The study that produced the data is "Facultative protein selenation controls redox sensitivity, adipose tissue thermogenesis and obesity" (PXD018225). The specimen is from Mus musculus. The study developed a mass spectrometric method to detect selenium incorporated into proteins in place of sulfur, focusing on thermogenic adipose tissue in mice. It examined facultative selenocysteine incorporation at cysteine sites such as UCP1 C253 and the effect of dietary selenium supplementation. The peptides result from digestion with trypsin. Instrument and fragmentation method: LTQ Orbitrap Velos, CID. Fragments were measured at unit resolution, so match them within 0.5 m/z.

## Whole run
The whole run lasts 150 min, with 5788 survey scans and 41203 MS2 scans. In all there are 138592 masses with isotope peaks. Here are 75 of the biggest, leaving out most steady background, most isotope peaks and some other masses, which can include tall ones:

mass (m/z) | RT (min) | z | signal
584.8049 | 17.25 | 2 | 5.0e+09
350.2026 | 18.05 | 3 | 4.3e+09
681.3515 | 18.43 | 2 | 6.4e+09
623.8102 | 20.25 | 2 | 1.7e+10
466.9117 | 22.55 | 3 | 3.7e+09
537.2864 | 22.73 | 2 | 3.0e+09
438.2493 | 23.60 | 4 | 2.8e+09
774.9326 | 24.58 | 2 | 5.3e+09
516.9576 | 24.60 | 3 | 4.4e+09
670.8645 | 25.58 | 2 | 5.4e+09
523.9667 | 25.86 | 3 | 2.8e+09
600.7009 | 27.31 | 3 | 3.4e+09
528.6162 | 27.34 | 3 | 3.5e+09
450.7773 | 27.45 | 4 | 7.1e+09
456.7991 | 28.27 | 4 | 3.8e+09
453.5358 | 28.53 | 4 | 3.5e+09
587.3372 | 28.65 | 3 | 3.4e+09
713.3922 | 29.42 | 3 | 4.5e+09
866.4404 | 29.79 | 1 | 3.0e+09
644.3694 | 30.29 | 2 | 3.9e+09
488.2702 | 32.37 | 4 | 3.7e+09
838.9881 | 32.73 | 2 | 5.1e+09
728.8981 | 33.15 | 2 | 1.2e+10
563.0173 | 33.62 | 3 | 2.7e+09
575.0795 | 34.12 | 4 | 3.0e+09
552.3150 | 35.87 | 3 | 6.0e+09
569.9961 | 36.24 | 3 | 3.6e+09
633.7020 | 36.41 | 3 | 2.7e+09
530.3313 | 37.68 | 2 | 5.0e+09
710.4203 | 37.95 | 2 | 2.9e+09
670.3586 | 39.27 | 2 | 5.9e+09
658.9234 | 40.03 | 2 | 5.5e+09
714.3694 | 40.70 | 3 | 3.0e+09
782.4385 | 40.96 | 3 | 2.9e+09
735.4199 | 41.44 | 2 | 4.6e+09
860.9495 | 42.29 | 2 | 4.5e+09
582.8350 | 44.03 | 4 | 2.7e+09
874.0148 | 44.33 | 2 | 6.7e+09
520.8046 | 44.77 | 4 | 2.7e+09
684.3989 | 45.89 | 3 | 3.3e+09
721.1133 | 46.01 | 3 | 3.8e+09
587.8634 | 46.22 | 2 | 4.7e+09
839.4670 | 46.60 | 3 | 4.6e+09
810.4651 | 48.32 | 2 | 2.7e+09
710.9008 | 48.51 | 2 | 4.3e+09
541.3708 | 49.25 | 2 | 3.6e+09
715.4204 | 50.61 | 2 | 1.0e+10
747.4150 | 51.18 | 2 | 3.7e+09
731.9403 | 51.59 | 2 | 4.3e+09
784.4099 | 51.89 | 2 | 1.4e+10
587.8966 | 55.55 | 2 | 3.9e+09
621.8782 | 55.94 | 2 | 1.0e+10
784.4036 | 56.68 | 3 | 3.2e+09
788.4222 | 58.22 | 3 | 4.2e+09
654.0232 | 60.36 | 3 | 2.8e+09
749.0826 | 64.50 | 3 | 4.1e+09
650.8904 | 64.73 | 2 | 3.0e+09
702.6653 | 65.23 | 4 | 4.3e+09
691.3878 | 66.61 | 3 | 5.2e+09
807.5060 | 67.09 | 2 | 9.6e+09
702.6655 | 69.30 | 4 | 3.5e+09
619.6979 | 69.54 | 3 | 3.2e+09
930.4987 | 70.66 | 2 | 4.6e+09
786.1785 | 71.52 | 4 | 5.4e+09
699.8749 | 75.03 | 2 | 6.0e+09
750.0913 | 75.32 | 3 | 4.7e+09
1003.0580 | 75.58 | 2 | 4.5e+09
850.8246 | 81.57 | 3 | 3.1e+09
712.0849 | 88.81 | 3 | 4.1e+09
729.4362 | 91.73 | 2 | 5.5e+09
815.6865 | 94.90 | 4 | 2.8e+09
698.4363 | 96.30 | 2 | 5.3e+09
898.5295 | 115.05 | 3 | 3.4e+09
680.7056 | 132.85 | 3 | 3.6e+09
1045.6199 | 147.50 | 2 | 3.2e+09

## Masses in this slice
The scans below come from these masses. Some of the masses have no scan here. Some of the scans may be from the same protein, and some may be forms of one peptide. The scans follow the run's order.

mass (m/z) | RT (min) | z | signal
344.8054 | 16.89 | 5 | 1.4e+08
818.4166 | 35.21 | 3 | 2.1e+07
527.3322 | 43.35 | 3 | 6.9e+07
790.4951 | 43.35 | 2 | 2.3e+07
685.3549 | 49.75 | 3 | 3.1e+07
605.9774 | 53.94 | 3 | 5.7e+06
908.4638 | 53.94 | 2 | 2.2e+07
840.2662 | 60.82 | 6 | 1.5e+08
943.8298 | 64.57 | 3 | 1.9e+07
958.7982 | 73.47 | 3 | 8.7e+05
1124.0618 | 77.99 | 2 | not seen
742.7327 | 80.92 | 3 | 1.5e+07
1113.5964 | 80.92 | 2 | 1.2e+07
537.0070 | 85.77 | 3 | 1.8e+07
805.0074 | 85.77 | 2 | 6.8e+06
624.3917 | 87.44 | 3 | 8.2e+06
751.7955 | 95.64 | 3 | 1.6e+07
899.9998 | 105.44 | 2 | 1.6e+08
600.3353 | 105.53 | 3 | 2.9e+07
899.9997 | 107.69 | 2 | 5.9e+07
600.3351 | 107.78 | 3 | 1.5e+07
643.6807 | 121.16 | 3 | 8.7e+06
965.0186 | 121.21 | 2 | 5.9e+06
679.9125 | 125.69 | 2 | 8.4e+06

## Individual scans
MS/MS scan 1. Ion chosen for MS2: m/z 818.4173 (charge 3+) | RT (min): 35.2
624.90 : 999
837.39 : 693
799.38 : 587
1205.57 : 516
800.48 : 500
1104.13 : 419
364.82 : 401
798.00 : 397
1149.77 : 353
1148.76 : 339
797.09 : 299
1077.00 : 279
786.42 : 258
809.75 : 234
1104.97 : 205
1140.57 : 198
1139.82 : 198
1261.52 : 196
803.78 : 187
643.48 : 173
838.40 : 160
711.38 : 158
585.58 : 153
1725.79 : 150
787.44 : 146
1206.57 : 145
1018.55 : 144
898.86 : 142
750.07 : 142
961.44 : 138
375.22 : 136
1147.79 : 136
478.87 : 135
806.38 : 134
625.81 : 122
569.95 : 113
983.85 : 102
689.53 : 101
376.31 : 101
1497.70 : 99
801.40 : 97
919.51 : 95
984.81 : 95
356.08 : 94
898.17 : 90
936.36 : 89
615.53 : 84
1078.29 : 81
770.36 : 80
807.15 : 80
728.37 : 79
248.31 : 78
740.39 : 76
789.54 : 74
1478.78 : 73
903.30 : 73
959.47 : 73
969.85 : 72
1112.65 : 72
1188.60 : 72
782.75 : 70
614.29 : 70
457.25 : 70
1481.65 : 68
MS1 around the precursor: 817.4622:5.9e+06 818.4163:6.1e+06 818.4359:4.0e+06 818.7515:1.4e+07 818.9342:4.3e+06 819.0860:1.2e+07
Top hit: (+229.16)-ATLQYLNGDYEVEPGRGGER
Confidence: 99%
Source protein: Adenylate cyclase type 6 (Adcy6, Q01341)
Annotated peaks:
mz,ion
728.37,y7
364.82,y7++
478.87,y9++
624.90,y11++
969.85,y17++
1077.00,y19++
643.48,b4
806.38,b5
919.51,b6
1205.57,b9
1497.70,b11
799.38,b12++
1725.79,b13
1018.55,b16++
1139.82,b19++
614.29,y6-NH3
1188.60,b9-NH3
740.39,b11-H2O++
961.44,y17-NH3++ or y17-H2O++
1206.57,b9 isotope

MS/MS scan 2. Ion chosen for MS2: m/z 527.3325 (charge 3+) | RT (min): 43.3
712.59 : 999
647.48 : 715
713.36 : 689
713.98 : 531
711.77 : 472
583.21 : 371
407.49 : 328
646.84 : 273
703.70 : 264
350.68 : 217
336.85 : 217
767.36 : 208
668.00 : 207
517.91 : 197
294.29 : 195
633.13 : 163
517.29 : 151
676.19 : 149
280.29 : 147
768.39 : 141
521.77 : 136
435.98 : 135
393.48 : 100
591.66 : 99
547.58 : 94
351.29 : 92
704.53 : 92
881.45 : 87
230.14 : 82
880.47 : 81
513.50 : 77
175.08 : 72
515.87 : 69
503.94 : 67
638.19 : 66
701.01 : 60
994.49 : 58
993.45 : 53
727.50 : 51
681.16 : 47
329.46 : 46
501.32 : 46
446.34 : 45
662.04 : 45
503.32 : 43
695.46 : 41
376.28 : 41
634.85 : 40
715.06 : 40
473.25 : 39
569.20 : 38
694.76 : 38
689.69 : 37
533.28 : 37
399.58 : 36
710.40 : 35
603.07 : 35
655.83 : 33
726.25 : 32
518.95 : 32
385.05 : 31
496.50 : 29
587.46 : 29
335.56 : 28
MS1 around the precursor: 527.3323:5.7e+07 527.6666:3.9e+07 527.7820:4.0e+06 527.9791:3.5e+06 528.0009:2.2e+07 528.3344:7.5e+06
Top hit: (+229.16)-K(+229.16)ILGYMQLR
Confidence: 99%
Source protein: NADH-ubiquinone oxidoreductase chain 1 (Mtnd1, P03888)
Annotated peaks:
mz,ion
175.08,y1
710.40,y5
767.36,y6
880.47,y7
993.45,y8
587.46,b1
294.29,b1++
350.68,b2++
407.49,b3++
435.98,b4++
517.29,b5++
583.21,b6++
646.84,b7++
703.70,b8++

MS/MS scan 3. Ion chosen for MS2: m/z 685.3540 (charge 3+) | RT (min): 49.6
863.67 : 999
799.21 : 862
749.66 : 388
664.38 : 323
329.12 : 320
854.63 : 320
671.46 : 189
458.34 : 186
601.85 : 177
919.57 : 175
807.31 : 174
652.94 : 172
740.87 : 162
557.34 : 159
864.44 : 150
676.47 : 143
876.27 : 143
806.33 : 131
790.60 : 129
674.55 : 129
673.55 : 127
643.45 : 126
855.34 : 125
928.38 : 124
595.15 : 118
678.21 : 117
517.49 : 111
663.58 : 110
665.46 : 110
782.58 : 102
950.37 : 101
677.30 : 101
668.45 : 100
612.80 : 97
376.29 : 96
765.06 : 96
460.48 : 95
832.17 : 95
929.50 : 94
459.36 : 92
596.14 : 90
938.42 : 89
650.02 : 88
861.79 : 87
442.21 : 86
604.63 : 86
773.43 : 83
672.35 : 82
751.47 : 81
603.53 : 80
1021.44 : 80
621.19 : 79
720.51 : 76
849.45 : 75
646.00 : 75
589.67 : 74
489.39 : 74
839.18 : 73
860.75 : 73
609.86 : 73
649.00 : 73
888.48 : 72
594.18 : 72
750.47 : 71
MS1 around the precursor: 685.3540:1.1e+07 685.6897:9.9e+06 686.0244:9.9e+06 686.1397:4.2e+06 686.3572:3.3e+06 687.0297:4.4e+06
Against scan 1, this peptide measures about 399.19 Da lighter. Recurring here: scan 1's b4, b5, b6 and b12++. Moved by the same mass: that scan's y7 to 329.12 (y3 here).
Top hit: (+229.16)-ATLQYLNGDYEVEPGR
Confidence: 90%
Source protein: Adenylate cyclase type 6 (Adcy6, Q01341)
Annotated peaks:
mz,ion
329.12,y3
458.34,y4
557.34,y5
849.45,y7
1021.44,y9
643.45,b4
806.33,b5
919.57,b6
603.53,b9++
749.66,b11++
799.21,b12++
863.67,b13++
854.63,b13-H2O++

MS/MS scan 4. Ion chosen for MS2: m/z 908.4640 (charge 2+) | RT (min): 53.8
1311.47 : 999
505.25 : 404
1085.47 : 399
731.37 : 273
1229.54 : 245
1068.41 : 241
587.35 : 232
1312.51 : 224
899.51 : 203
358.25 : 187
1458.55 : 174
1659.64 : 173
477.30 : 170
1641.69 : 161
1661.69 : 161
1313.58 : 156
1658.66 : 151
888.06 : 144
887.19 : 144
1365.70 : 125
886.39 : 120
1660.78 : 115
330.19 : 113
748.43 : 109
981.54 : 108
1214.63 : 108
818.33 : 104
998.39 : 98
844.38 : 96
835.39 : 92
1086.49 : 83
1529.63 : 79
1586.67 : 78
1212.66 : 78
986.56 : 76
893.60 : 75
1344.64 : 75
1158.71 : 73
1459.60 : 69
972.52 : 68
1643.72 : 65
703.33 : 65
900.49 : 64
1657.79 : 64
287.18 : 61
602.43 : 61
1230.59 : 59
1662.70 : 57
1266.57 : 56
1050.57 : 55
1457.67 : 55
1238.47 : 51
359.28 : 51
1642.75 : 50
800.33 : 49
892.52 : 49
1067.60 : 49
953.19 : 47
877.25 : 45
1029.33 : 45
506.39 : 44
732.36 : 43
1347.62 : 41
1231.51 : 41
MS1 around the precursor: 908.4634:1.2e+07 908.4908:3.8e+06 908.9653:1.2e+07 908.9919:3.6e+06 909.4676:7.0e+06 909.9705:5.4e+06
Top hit: (+229.16)-GAFPESYSPTVFER
Confidence: 99%
Source protein: Rho-related GTP-binding protein RhoD (Rhod, P97348)
Annotated peaks:
mz,ion
748.43,y6
835.39,y7
998.39,y8
1085.47,y9
1214.63,y10
1311.47,y11
1458.55,y12
1529.63,y13
358.25,b2
505.25,b3
602.43,b4
731.37,b5
818.33,b6
981.54,b7
1068.41,b8
1266.57,b10
1365.70,b11
1641.69,b13
1067.60,y9-H2O
800.33,b6-H2O
1050.57,b8-H2O
1347.62,b11-H2O
330.19,a2
477.30,a3
703.33,a5
899.51,parent-H2O++
359.28,b2 isotope
506.39,b3 isotope
732.36,b5 isotope
1086.49,y9 isotope
1312.51,y11 isotope
1459.60,y12 isotope
1642.75,b13 isotope

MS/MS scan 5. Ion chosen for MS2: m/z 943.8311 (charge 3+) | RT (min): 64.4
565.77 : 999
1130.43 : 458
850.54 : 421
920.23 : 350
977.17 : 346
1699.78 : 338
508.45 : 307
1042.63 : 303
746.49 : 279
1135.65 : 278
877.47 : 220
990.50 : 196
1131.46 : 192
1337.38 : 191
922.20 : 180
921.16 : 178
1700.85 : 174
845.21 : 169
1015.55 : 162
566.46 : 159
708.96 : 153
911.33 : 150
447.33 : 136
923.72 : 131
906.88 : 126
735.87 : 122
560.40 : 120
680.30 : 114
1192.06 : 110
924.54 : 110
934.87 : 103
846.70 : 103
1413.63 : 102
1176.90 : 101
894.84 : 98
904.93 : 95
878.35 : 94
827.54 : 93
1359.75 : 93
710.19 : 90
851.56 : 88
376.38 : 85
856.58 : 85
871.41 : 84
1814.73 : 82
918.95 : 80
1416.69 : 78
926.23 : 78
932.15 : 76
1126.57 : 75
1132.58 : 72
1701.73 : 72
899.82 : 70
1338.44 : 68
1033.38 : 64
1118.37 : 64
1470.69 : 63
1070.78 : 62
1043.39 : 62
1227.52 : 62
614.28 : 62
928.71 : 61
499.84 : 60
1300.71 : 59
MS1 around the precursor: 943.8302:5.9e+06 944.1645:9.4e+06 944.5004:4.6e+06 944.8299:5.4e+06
Top hit: (+229.16)-VREATNDDPWGPSGQLMGEIAK(+229.16)
Confidence: 99%
Source protein: Clathrin interactor 1 (Clint1, Q5SUH6)
Annotated peaks:
mz,ion
376.38,y1
447.33,y2
560.40,y3
746.49,y5
877.47,y6
990.50,y7
1118.37,y8
1359.75,y11
680.30,y11++
1416.69,y12
708.96,y12++
1699.78,y14
850.54,y14++
1814.73,y15
1015.55,b7
508.45,b7++
1130.43,b8
565.77,b8++
1413.63,b10
1470.69,b11
735.87,b11++
856.58,b14++
920.23,b15++
977.17,b16++
1042.63,b17++
1135.65,b19++
1192.06,b20++
911.33,b15-H2O++
1033.38,b17-H2O++
1126.57,b19-H2O++
878.35,y6 isotope
1131.46,b8 isotope
1700.85,y14 isotope

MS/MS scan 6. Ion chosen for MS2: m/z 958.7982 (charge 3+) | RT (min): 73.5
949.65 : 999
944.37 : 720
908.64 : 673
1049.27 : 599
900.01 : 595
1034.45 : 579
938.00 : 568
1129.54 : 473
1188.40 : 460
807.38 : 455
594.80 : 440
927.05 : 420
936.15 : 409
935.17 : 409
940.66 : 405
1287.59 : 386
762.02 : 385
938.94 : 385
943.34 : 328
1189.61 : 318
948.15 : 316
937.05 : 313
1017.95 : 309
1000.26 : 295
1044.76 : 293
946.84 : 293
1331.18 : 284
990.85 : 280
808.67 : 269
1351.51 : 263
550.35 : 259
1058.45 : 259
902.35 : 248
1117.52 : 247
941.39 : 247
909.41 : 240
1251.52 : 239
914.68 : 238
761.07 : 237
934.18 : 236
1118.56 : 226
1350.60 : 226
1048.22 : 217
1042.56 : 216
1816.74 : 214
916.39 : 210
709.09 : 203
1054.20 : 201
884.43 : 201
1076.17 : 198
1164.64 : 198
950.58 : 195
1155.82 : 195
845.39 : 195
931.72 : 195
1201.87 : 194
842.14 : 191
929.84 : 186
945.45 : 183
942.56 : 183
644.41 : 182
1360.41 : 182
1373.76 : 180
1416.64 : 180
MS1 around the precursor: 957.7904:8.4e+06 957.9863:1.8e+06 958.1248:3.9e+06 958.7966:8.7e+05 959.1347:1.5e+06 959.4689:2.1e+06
Top hit: (+229.16)-EGAMAC(+125.05)TVAVEESIANHYNNQIR
Confidence: 99%
Source protein: NADPH-dependent 3-demethoxyubiquinone 3-hydroxylase, mitochondrial (Coq7, P97478)
Annotated peaks:
mz,ion
807.38,y6
944.37,y7
1058.45,y8
1129.54,y9
1117.52,b8
1188.40,b9
1287.59,b10
1416.64,b11
709.09,b11++
1816.74,b15
908.64,b15++
1034.45,b17++
1350.60,b22++
900.01,b15-H2O++
644.41,y5 or b10++
945.45,y7 isotope

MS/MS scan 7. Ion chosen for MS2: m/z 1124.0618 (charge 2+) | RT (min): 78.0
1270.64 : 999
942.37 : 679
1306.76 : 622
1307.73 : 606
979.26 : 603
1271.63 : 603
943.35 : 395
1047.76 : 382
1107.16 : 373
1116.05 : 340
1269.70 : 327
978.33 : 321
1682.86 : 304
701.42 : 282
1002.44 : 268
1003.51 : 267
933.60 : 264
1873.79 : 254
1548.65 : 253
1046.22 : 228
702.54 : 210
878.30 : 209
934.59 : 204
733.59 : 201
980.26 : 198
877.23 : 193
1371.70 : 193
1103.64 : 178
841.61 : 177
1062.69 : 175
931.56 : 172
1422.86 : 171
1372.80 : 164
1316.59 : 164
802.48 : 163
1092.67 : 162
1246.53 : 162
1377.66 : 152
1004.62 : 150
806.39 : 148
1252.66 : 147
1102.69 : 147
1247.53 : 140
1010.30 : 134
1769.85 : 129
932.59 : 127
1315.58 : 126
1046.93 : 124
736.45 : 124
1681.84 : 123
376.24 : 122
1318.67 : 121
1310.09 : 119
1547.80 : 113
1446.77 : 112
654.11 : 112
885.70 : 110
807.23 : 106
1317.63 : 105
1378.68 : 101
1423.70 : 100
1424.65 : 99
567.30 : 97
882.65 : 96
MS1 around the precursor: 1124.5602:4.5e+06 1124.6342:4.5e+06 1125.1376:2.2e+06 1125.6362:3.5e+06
Top hit: (+42.01)-M(+15.99)TEWEAATPAVAETPDIK(+229.16)
Confidence: 99%
Source protein: Small ribosomal subunit protein uS7 (Rps5, P97461)
Annotated peaks:
mz,ion
376.24,y1
701.42,y4
802.48,y5
931.56,y6
1002.44,y7
1269.70,y10
979.26,y16++
806.39,b6
877.23,b7
978.33,b8
1316.59,b12
1252.66,y10-NH3
932.59,y6 isotope
1317.63,b12 isotope

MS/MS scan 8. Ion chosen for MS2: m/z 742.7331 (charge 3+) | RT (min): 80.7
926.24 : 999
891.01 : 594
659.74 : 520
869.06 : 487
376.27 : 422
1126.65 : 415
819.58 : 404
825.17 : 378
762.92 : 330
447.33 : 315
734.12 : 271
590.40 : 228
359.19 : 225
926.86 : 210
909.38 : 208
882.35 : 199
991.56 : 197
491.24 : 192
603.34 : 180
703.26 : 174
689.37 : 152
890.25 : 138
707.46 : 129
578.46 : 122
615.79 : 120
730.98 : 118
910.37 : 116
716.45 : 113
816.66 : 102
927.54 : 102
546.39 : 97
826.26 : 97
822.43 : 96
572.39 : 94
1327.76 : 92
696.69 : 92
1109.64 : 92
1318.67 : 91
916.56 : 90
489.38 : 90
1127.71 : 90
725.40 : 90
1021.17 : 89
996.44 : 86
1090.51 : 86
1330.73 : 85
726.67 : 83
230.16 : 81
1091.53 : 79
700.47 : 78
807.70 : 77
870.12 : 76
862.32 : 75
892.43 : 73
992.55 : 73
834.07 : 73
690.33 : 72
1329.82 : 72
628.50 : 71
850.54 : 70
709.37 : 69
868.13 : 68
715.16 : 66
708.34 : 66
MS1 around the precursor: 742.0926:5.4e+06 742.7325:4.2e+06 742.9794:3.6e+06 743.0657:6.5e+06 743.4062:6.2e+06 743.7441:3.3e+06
Top hit: (+229.16)-YSIDPSVVNISDEMAK(+229.16)
Confidence: 99%
Source protein: Sodium bicarbonate cotransporter 3 (Slc4a7, Q8BTY2)
Annotated peaks:
mz,ion
376.27,y1
447.33,y2
578.46,y3
707.46,y4
822.43,y5
909.38,y6
991.56,b7
1090.51,b8
659.74,b10++
825.17,b13++
926.24,b15++
359.19,y1-NH3
689.37,y4-H2O
690.33,y4-H2O isotope
910.37,y6 isotope
992.55,b7 isotope

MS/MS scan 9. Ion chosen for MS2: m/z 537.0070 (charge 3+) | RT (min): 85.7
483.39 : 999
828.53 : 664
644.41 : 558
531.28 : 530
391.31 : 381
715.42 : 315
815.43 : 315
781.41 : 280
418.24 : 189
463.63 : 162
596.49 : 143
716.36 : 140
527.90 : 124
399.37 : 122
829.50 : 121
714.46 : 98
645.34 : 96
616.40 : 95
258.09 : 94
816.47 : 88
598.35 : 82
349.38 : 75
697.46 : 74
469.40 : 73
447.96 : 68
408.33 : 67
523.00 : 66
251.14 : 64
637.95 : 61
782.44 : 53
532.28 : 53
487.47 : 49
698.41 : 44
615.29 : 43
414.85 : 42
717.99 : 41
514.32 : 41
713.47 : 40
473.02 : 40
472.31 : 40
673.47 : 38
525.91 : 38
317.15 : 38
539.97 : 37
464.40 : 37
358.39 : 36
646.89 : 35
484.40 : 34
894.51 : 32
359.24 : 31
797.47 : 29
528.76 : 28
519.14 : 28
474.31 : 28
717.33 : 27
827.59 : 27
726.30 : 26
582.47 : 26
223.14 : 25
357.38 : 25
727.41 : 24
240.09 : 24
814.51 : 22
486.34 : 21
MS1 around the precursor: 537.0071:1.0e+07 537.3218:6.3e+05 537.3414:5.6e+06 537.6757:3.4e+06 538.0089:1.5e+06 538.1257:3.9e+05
Top hit: (+229.16)-SVISVIHLITAAR
Confidence: 99%
Source protein: CDP-diacylglycerol--inositol 3-phosphatidyltransferase (Cdipt, Q8VDP6)
Annotated peaks:
mz,ion
418.24,y4
531.28,y5
644.41,y6
781.41,y7
391.31,y7++
894.51,y8
447.96,y8++
616.40,b4
715.42,b5
828.53,b6
483.39,b7++
539.97,b8++
596.49,b9++
717.99,b12++
514.32,y5-NH3
598.35,b4-H2O
697.46,b5-H2O
532.28,y5 isotope
645.34,y6 isotope
698.41,b5-H2O isotope
716.36,b5 isotope
782.44,y7 isotope
829.50,b6 isotope

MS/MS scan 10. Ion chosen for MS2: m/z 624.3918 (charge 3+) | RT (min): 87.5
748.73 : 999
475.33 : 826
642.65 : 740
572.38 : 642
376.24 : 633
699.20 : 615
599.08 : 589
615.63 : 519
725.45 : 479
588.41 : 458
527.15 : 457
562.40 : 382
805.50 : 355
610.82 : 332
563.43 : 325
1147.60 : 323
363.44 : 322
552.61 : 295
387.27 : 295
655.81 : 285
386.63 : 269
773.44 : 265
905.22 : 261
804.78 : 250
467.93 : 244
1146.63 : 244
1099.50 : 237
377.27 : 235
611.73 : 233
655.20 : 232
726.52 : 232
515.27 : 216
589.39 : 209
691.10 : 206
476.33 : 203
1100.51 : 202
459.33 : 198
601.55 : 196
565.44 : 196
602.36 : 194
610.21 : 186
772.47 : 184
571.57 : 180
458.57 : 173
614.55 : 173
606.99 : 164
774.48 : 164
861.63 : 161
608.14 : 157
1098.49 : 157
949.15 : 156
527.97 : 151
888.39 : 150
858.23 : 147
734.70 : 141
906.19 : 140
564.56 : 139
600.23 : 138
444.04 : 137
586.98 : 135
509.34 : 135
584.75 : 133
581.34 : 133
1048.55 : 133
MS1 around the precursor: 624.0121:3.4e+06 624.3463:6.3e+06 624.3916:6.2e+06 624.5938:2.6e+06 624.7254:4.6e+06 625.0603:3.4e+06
Top hit: (+229.16)-GITGFQTLVHLVK(+229.16)
Confidence: 90%
Source protein: Proton-coupled amino acid transporter 2 (Slc36a2, Q8BHK3)
Annotated peaks:
mz,ion
376.24,y1
475.33,y2
588.41,y3
725.45,y4
363.44,y4++
467.93,b7++
1146.63,b9
642.65,b10++
699.20,b11++
748.73,b12++
476.33,y2 isotope
589.39,y3 isotope
726.52,y4 isotope

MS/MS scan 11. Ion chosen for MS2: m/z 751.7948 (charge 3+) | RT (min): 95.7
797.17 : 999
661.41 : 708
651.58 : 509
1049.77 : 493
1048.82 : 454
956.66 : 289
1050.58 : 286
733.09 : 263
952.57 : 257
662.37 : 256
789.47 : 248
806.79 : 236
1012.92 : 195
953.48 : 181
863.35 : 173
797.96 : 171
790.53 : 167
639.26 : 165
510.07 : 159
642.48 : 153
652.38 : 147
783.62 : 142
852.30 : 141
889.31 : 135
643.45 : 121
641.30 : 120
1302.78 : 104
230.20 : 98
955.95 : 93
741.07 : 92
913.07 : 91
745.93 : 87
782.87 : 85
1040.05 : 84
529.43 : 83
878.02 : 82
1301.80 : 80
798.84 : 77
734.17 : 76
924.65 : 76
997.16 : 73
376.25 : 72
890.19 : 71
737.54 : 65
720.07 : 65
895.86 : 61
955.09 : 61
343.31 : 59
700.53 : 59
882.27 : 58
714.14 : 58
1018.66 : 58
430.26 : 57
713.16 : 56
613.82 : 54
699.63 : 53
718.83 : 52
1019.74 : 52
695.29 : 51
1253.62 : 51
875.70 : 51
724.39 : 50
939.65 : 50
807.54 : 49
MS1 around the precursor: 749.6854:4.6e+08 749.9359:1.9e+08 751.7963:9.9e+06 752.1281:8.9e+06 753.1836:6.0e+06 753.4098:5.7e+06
Top hit: (+229.16)-LSVLFYPWK(+229.16)PTSK(+229.16)
Confidence: 99%
Source protein: Beta-mannosidase (Manba, Q8K2I4)
Annotated peaks:
mz,ion
376.25,y1
661.41,y4
1018.66,y5
510.07,y5++
1301.80,y7
651.58,y7++
733.09,y8++
806.79,y9++
863.35,y10++
955.95,y12++
343.31,b1
430.26,b2
529.43,b3
642.48,b4
789.47,b5
952.57,b6
1049.77,b7
797.17,b9++
939.65,b12++
745.93,parent-H2O+++
662.37,y4 isotope
953.48,b6 isotope
1050.58,b7 isotope

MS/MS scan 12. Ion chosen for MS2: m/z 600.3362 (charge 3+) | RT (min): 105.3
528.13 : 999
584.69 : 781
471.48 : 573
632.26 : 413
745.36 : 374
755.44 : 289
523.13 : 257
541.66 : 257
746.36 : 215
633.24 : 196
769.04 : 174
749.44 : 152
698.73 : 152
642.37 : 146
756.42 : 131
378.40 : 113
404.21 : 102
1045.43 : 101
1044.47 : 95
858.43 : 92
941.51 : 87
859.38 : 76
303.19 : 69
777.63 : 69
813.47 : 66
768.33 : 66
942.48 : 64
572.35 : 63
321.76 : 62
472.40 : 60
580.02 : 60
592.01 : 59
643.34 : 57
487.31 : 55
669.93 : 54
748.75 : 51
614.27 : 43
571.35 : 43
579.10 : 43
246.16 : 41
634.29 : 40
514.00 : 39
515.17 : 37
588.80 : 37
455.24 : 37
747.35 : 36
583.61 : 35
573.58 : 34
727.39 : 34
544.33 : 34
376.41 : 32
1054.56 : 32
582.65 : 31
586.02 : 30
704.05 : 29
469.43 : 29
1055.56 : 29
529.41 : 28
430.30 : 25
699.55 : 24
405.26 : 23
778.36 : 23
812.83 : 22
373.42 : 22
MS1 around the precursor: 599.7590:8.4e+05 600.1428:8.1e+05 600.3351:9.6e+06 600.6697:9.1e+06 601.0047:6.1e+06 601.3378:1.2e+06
Top hit: (+229.16)-VNQAIWLLC(+125.05)TGAR
Confidence: 99%
Source protein: Small ribosomal subunit protein uS7 (Rps5, P97461)
Annotated peaks:
mz,ion
246.16,y2
303.19,y3
404.21,y4
632.26,y5
745.36,y6
858.43,y7
1044.47,y8
523.13,y8++
571.35,b3
642.37,b4
755.44,b5
378.40,b5++
941.51,b6
471.48,b6++
1054.56,b7
528.13,b7++
584.69,b8++
698.73,b9++
405.26,y4 isotope
633.24,y5 isotope
643.34,b4 isotope
746.36,y6 isotope
756.42,b5 isotope
942.48,b6 isotope

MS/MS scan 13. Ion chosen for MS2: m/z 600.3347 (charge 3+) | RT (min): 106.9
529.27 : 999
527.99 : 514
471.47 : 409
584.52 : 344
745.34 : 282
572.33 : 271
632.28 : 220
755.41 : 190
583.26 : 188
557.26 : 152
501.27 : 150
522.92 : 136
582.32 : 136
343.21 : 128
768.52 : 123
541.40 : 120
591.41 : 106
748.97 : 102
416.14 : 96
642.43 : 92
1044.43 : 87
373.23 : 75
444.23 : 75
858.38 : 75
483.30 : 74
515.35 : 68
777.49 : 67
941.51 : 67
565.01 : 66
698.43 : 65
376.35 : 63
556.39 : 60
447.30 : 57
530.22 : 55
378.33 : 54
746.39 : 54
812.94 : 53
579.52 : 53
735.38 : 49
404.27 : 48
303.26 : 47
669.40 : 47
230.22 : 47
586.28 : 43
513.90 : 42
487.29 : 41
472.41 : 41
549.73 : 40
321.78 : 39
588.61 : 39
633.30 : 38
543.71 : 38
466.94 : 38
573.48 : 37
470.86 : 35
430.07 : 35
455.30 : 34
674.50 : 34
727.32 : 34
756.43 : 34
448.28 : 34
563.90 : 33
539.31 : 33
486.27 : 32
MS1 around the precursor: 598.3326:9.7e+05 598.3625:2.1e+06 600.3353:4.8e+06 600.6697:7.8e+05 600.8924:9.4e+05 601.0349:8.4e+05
The same precursor as scan 12, but 2 min later. Shared peaks include that scan's b9++, y3, y4, y5, y6, y7, y8 and y8++.
Top hit: (+229.16)-VNQAIWLLC(+125.05)TGAR
Confidence: 99%
Source protein: Small ribosomal subunit protein uS7 (Rps5, P97461)
Annotated peaks:
mz,ion
303.26,y3
404.27,y4
632.28,y5
745.34,y6
373.23,y6++
858.38,y7
1044.43,y8
522.92,y8++
642.43,b4
755.41,b5
941.51,b6
471.47,b6++
527.99,b7++
584.52,b8++
698.43,b9++
748.97,b10++
777.49,b11++
812.94,b12++
768.52,b11-H2O++
633.30,y5 isotope
746.39,y6 isotope
756.43,b5 isotope

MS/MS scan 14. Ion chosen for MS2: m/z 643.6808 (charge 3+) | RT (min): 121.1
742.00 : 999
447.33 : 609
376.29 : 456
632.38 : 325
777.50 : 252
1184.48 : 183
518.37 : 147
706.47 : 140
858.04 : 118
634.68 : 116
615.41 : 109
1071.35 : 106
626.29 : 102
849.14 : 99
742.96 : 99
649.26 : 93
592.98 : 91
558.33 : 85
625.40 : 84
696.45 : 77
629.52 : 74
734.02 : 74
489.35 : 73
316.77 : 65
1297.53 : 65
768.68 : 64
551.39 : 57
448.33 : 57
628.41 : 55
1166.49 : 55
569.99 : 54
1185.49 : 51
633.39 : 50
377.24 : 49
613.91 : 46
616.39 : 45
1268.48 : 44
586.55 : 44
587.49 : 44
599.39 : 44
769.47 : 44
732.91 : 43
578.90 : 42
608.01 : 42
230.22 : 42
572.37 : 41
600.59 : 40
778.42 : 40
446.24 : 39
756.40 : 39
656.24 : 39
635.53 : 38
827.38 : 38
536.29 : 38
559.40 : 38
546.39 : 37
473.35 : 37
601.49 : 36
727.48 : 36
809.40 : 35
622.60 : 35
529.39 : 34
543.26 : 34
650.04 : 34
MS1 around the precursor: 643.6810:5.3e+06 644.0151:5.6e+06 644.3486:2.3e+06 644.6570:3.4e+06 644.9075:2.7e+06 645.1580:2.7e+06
Top hit: TIAEC(+125.05)LADELINAAK(+229.16)
Confidence: 99%
Source protein: Small ribosomal subunit protein uS7 (Rps5, P97461)
Annotated peaks:
mz,ion
376.29,y1
447.33,y2
518.37,y3
632.38,y4
316.77,y4++
858.04,y13++
756.40,b6
827.38,b7
1071.35,b9
536.29,b9++
1184.48,b10
592.98,b10++
1297.53,b11
649.26,b11++
706.47,b12++
742.00,b13++
777.50,b14++
727.48,y5-H2O
849.14,y13-H2O++
625.40,b5-H2O
809.40,b7-H2O
1166.49,b10-H2O
732.91,b13-H2O++
615.41,y4-NH3 or a5
377.24,y1 isotope
448.33,y2 isotope
633.39,y4 isotope
1185.49,b10 isotope

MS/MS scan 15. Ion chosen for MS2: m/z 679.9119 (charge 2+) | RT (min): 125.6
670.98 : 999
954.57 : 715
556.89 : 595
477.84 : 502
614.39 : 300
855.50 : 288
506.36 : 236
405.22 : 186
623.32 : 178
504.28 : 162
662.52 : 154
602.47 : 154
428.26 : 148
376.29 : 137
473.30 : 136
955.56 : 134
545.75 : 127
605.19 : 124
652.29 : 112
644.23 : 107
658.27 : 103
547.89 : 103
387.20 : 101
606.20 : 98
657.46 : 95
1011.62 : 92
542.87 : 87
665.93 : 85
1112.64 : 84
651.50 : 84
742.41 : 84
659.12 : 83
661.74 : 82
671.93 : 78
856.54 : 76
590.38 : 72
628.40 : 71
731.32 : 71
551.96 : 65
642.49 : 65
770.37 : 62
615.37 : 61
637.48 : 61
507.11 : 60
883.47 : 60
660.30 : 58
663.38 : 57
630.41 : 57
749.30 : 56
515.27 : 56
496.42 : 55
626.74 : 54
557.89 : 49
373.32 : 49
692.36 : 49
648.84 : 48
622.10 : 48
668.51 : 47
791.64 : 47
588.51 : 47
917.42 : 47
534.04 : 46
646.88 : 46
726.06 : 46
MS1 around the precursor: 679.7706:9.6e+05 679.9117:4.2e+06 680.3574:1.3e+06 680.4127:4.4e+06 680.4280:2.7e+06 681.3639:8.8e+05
Top hit: (+229.16)-TALLNLVGTDL
Confidence: 99%
Source protein: Annexin A8 (Anxa8, O35640)
Annotated peaks:
mz,ion
405.22,y4
504.28,y5
731.32,y7
515.27,b3
628.40,b4
742.41,b5
855.50,b6
954.57,b7
1011.62,b8
1112.64,b9
387.20,y4-H2O
670.98,parent-H2O++
856.54,b6 isotope
955.56,b7 isotope

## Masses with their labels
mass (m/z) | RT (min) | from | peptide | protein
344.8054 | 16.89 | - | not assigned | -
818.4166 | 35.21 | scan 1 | (+229.16)-ATLQYLNGDYEVEPGRGGER | Adcy6
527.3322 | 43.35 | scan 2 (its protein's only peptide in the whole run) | (+229.16)-K(+229.16)ILGYMQLR | Mtnd1 (rests on one peptide)
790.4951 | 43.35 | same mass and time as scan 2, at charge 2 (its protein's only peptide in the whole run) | (+229.16)-K(+229.16)ILGYMQLR | Mtnd1 (rests on one peptide)
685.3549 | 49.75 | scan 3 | (+229.16)-ATLQYLNGDYEVEPGR | Adcy6
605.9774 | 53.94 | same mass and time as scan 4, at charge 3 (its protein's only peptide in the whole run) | (+229.16)-GAFPESYSPTVFER | Rhod (rests on one peptide)
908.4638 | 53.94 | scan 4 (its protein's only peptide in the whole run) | (+229.16)-GAFPESYSPTVFER | Rhod (rests on one peptide)
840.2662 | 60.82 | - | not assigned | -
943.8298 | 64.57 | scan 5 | (+229.16)-VREATNDDPWGPSGQLMGEIAK(+229.16) | Clint1
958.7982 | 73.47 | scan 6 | (+229.16)-EGAMAC(+125.05)TVAVEESIANHYNNQIR | Coq7
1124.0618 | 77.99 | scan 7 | (+42.01)-M(+15.99)TEWEAATPAVAETPDIK(+229.16) | Rps5
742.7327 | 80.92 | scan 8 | (+229.16)-YSIDPSVVNISDEMAK(+229.16) | Slc4a7
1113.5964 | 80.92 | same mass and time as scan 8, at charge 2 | (+229.16)-YSIDPSVVNISDEMAK(+229.16) | Slc4a7
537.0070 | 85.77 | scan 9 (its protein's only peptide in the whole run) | (+229.16)-SVISVIHLITAAR | Cdipt (rests on one peptide)
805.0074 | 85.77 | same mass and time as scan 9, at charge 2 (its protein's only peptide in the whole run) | (+229.16)-SVISVIHLITAAR | Cdipt (rests on one peptide)
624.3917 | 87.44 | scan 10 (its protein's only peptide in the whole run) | (+229.16)-GITGFQTLVHLVK(+229.16) | Slc36a2 (rests on one peptide)
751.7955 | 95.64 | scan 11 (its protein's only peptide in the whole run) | (+229.16)-LSVLFYPWK(+229.16)PTSK(+229.16) | Manba (rests on one peptide)
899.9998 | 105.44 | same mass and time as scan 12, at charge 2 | (+229.16)-VNQAIWLLC(+125.05)TGAR | Rps5
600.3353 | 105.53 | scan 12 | (+229.16)-VNQAIWLLC(+125.05)TGAR | Rps5
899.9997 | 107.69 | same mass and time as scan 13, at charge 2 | (+229.16)-VNQAIWLLC(+125.05)TGAR | Rps5
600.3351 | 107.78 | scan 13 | (+229.16)-VNQAIWLLC(+125.05)TGAR | Rps5
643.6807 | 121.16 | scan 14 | TIAEC(+125.05)LADELINAAK(+229.16) | Rps5
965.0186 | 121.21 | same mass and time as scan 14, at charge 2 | TIAEC(+125.05)LADELINAAK(+229.16) | Rps5
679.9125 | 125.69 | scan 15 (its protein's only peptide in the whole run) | (+229.16)-TALLNLVGTDL | Anxa8 (rests on one peptide)

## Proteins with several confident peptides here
- Scans 1 and 3: 2 peptides of Adenylate cyclase type 6 (Adcy6, Q01341). These scans cover residues 516-535 of its 1165 residues.
- Scans 7, 12, 13 and 14: 3 peptides of Small ribosomal subunit protein uS7 (Rps5, P97461). These scans cover residues 1-18, 147-159 and 168-182 of its 204 residues.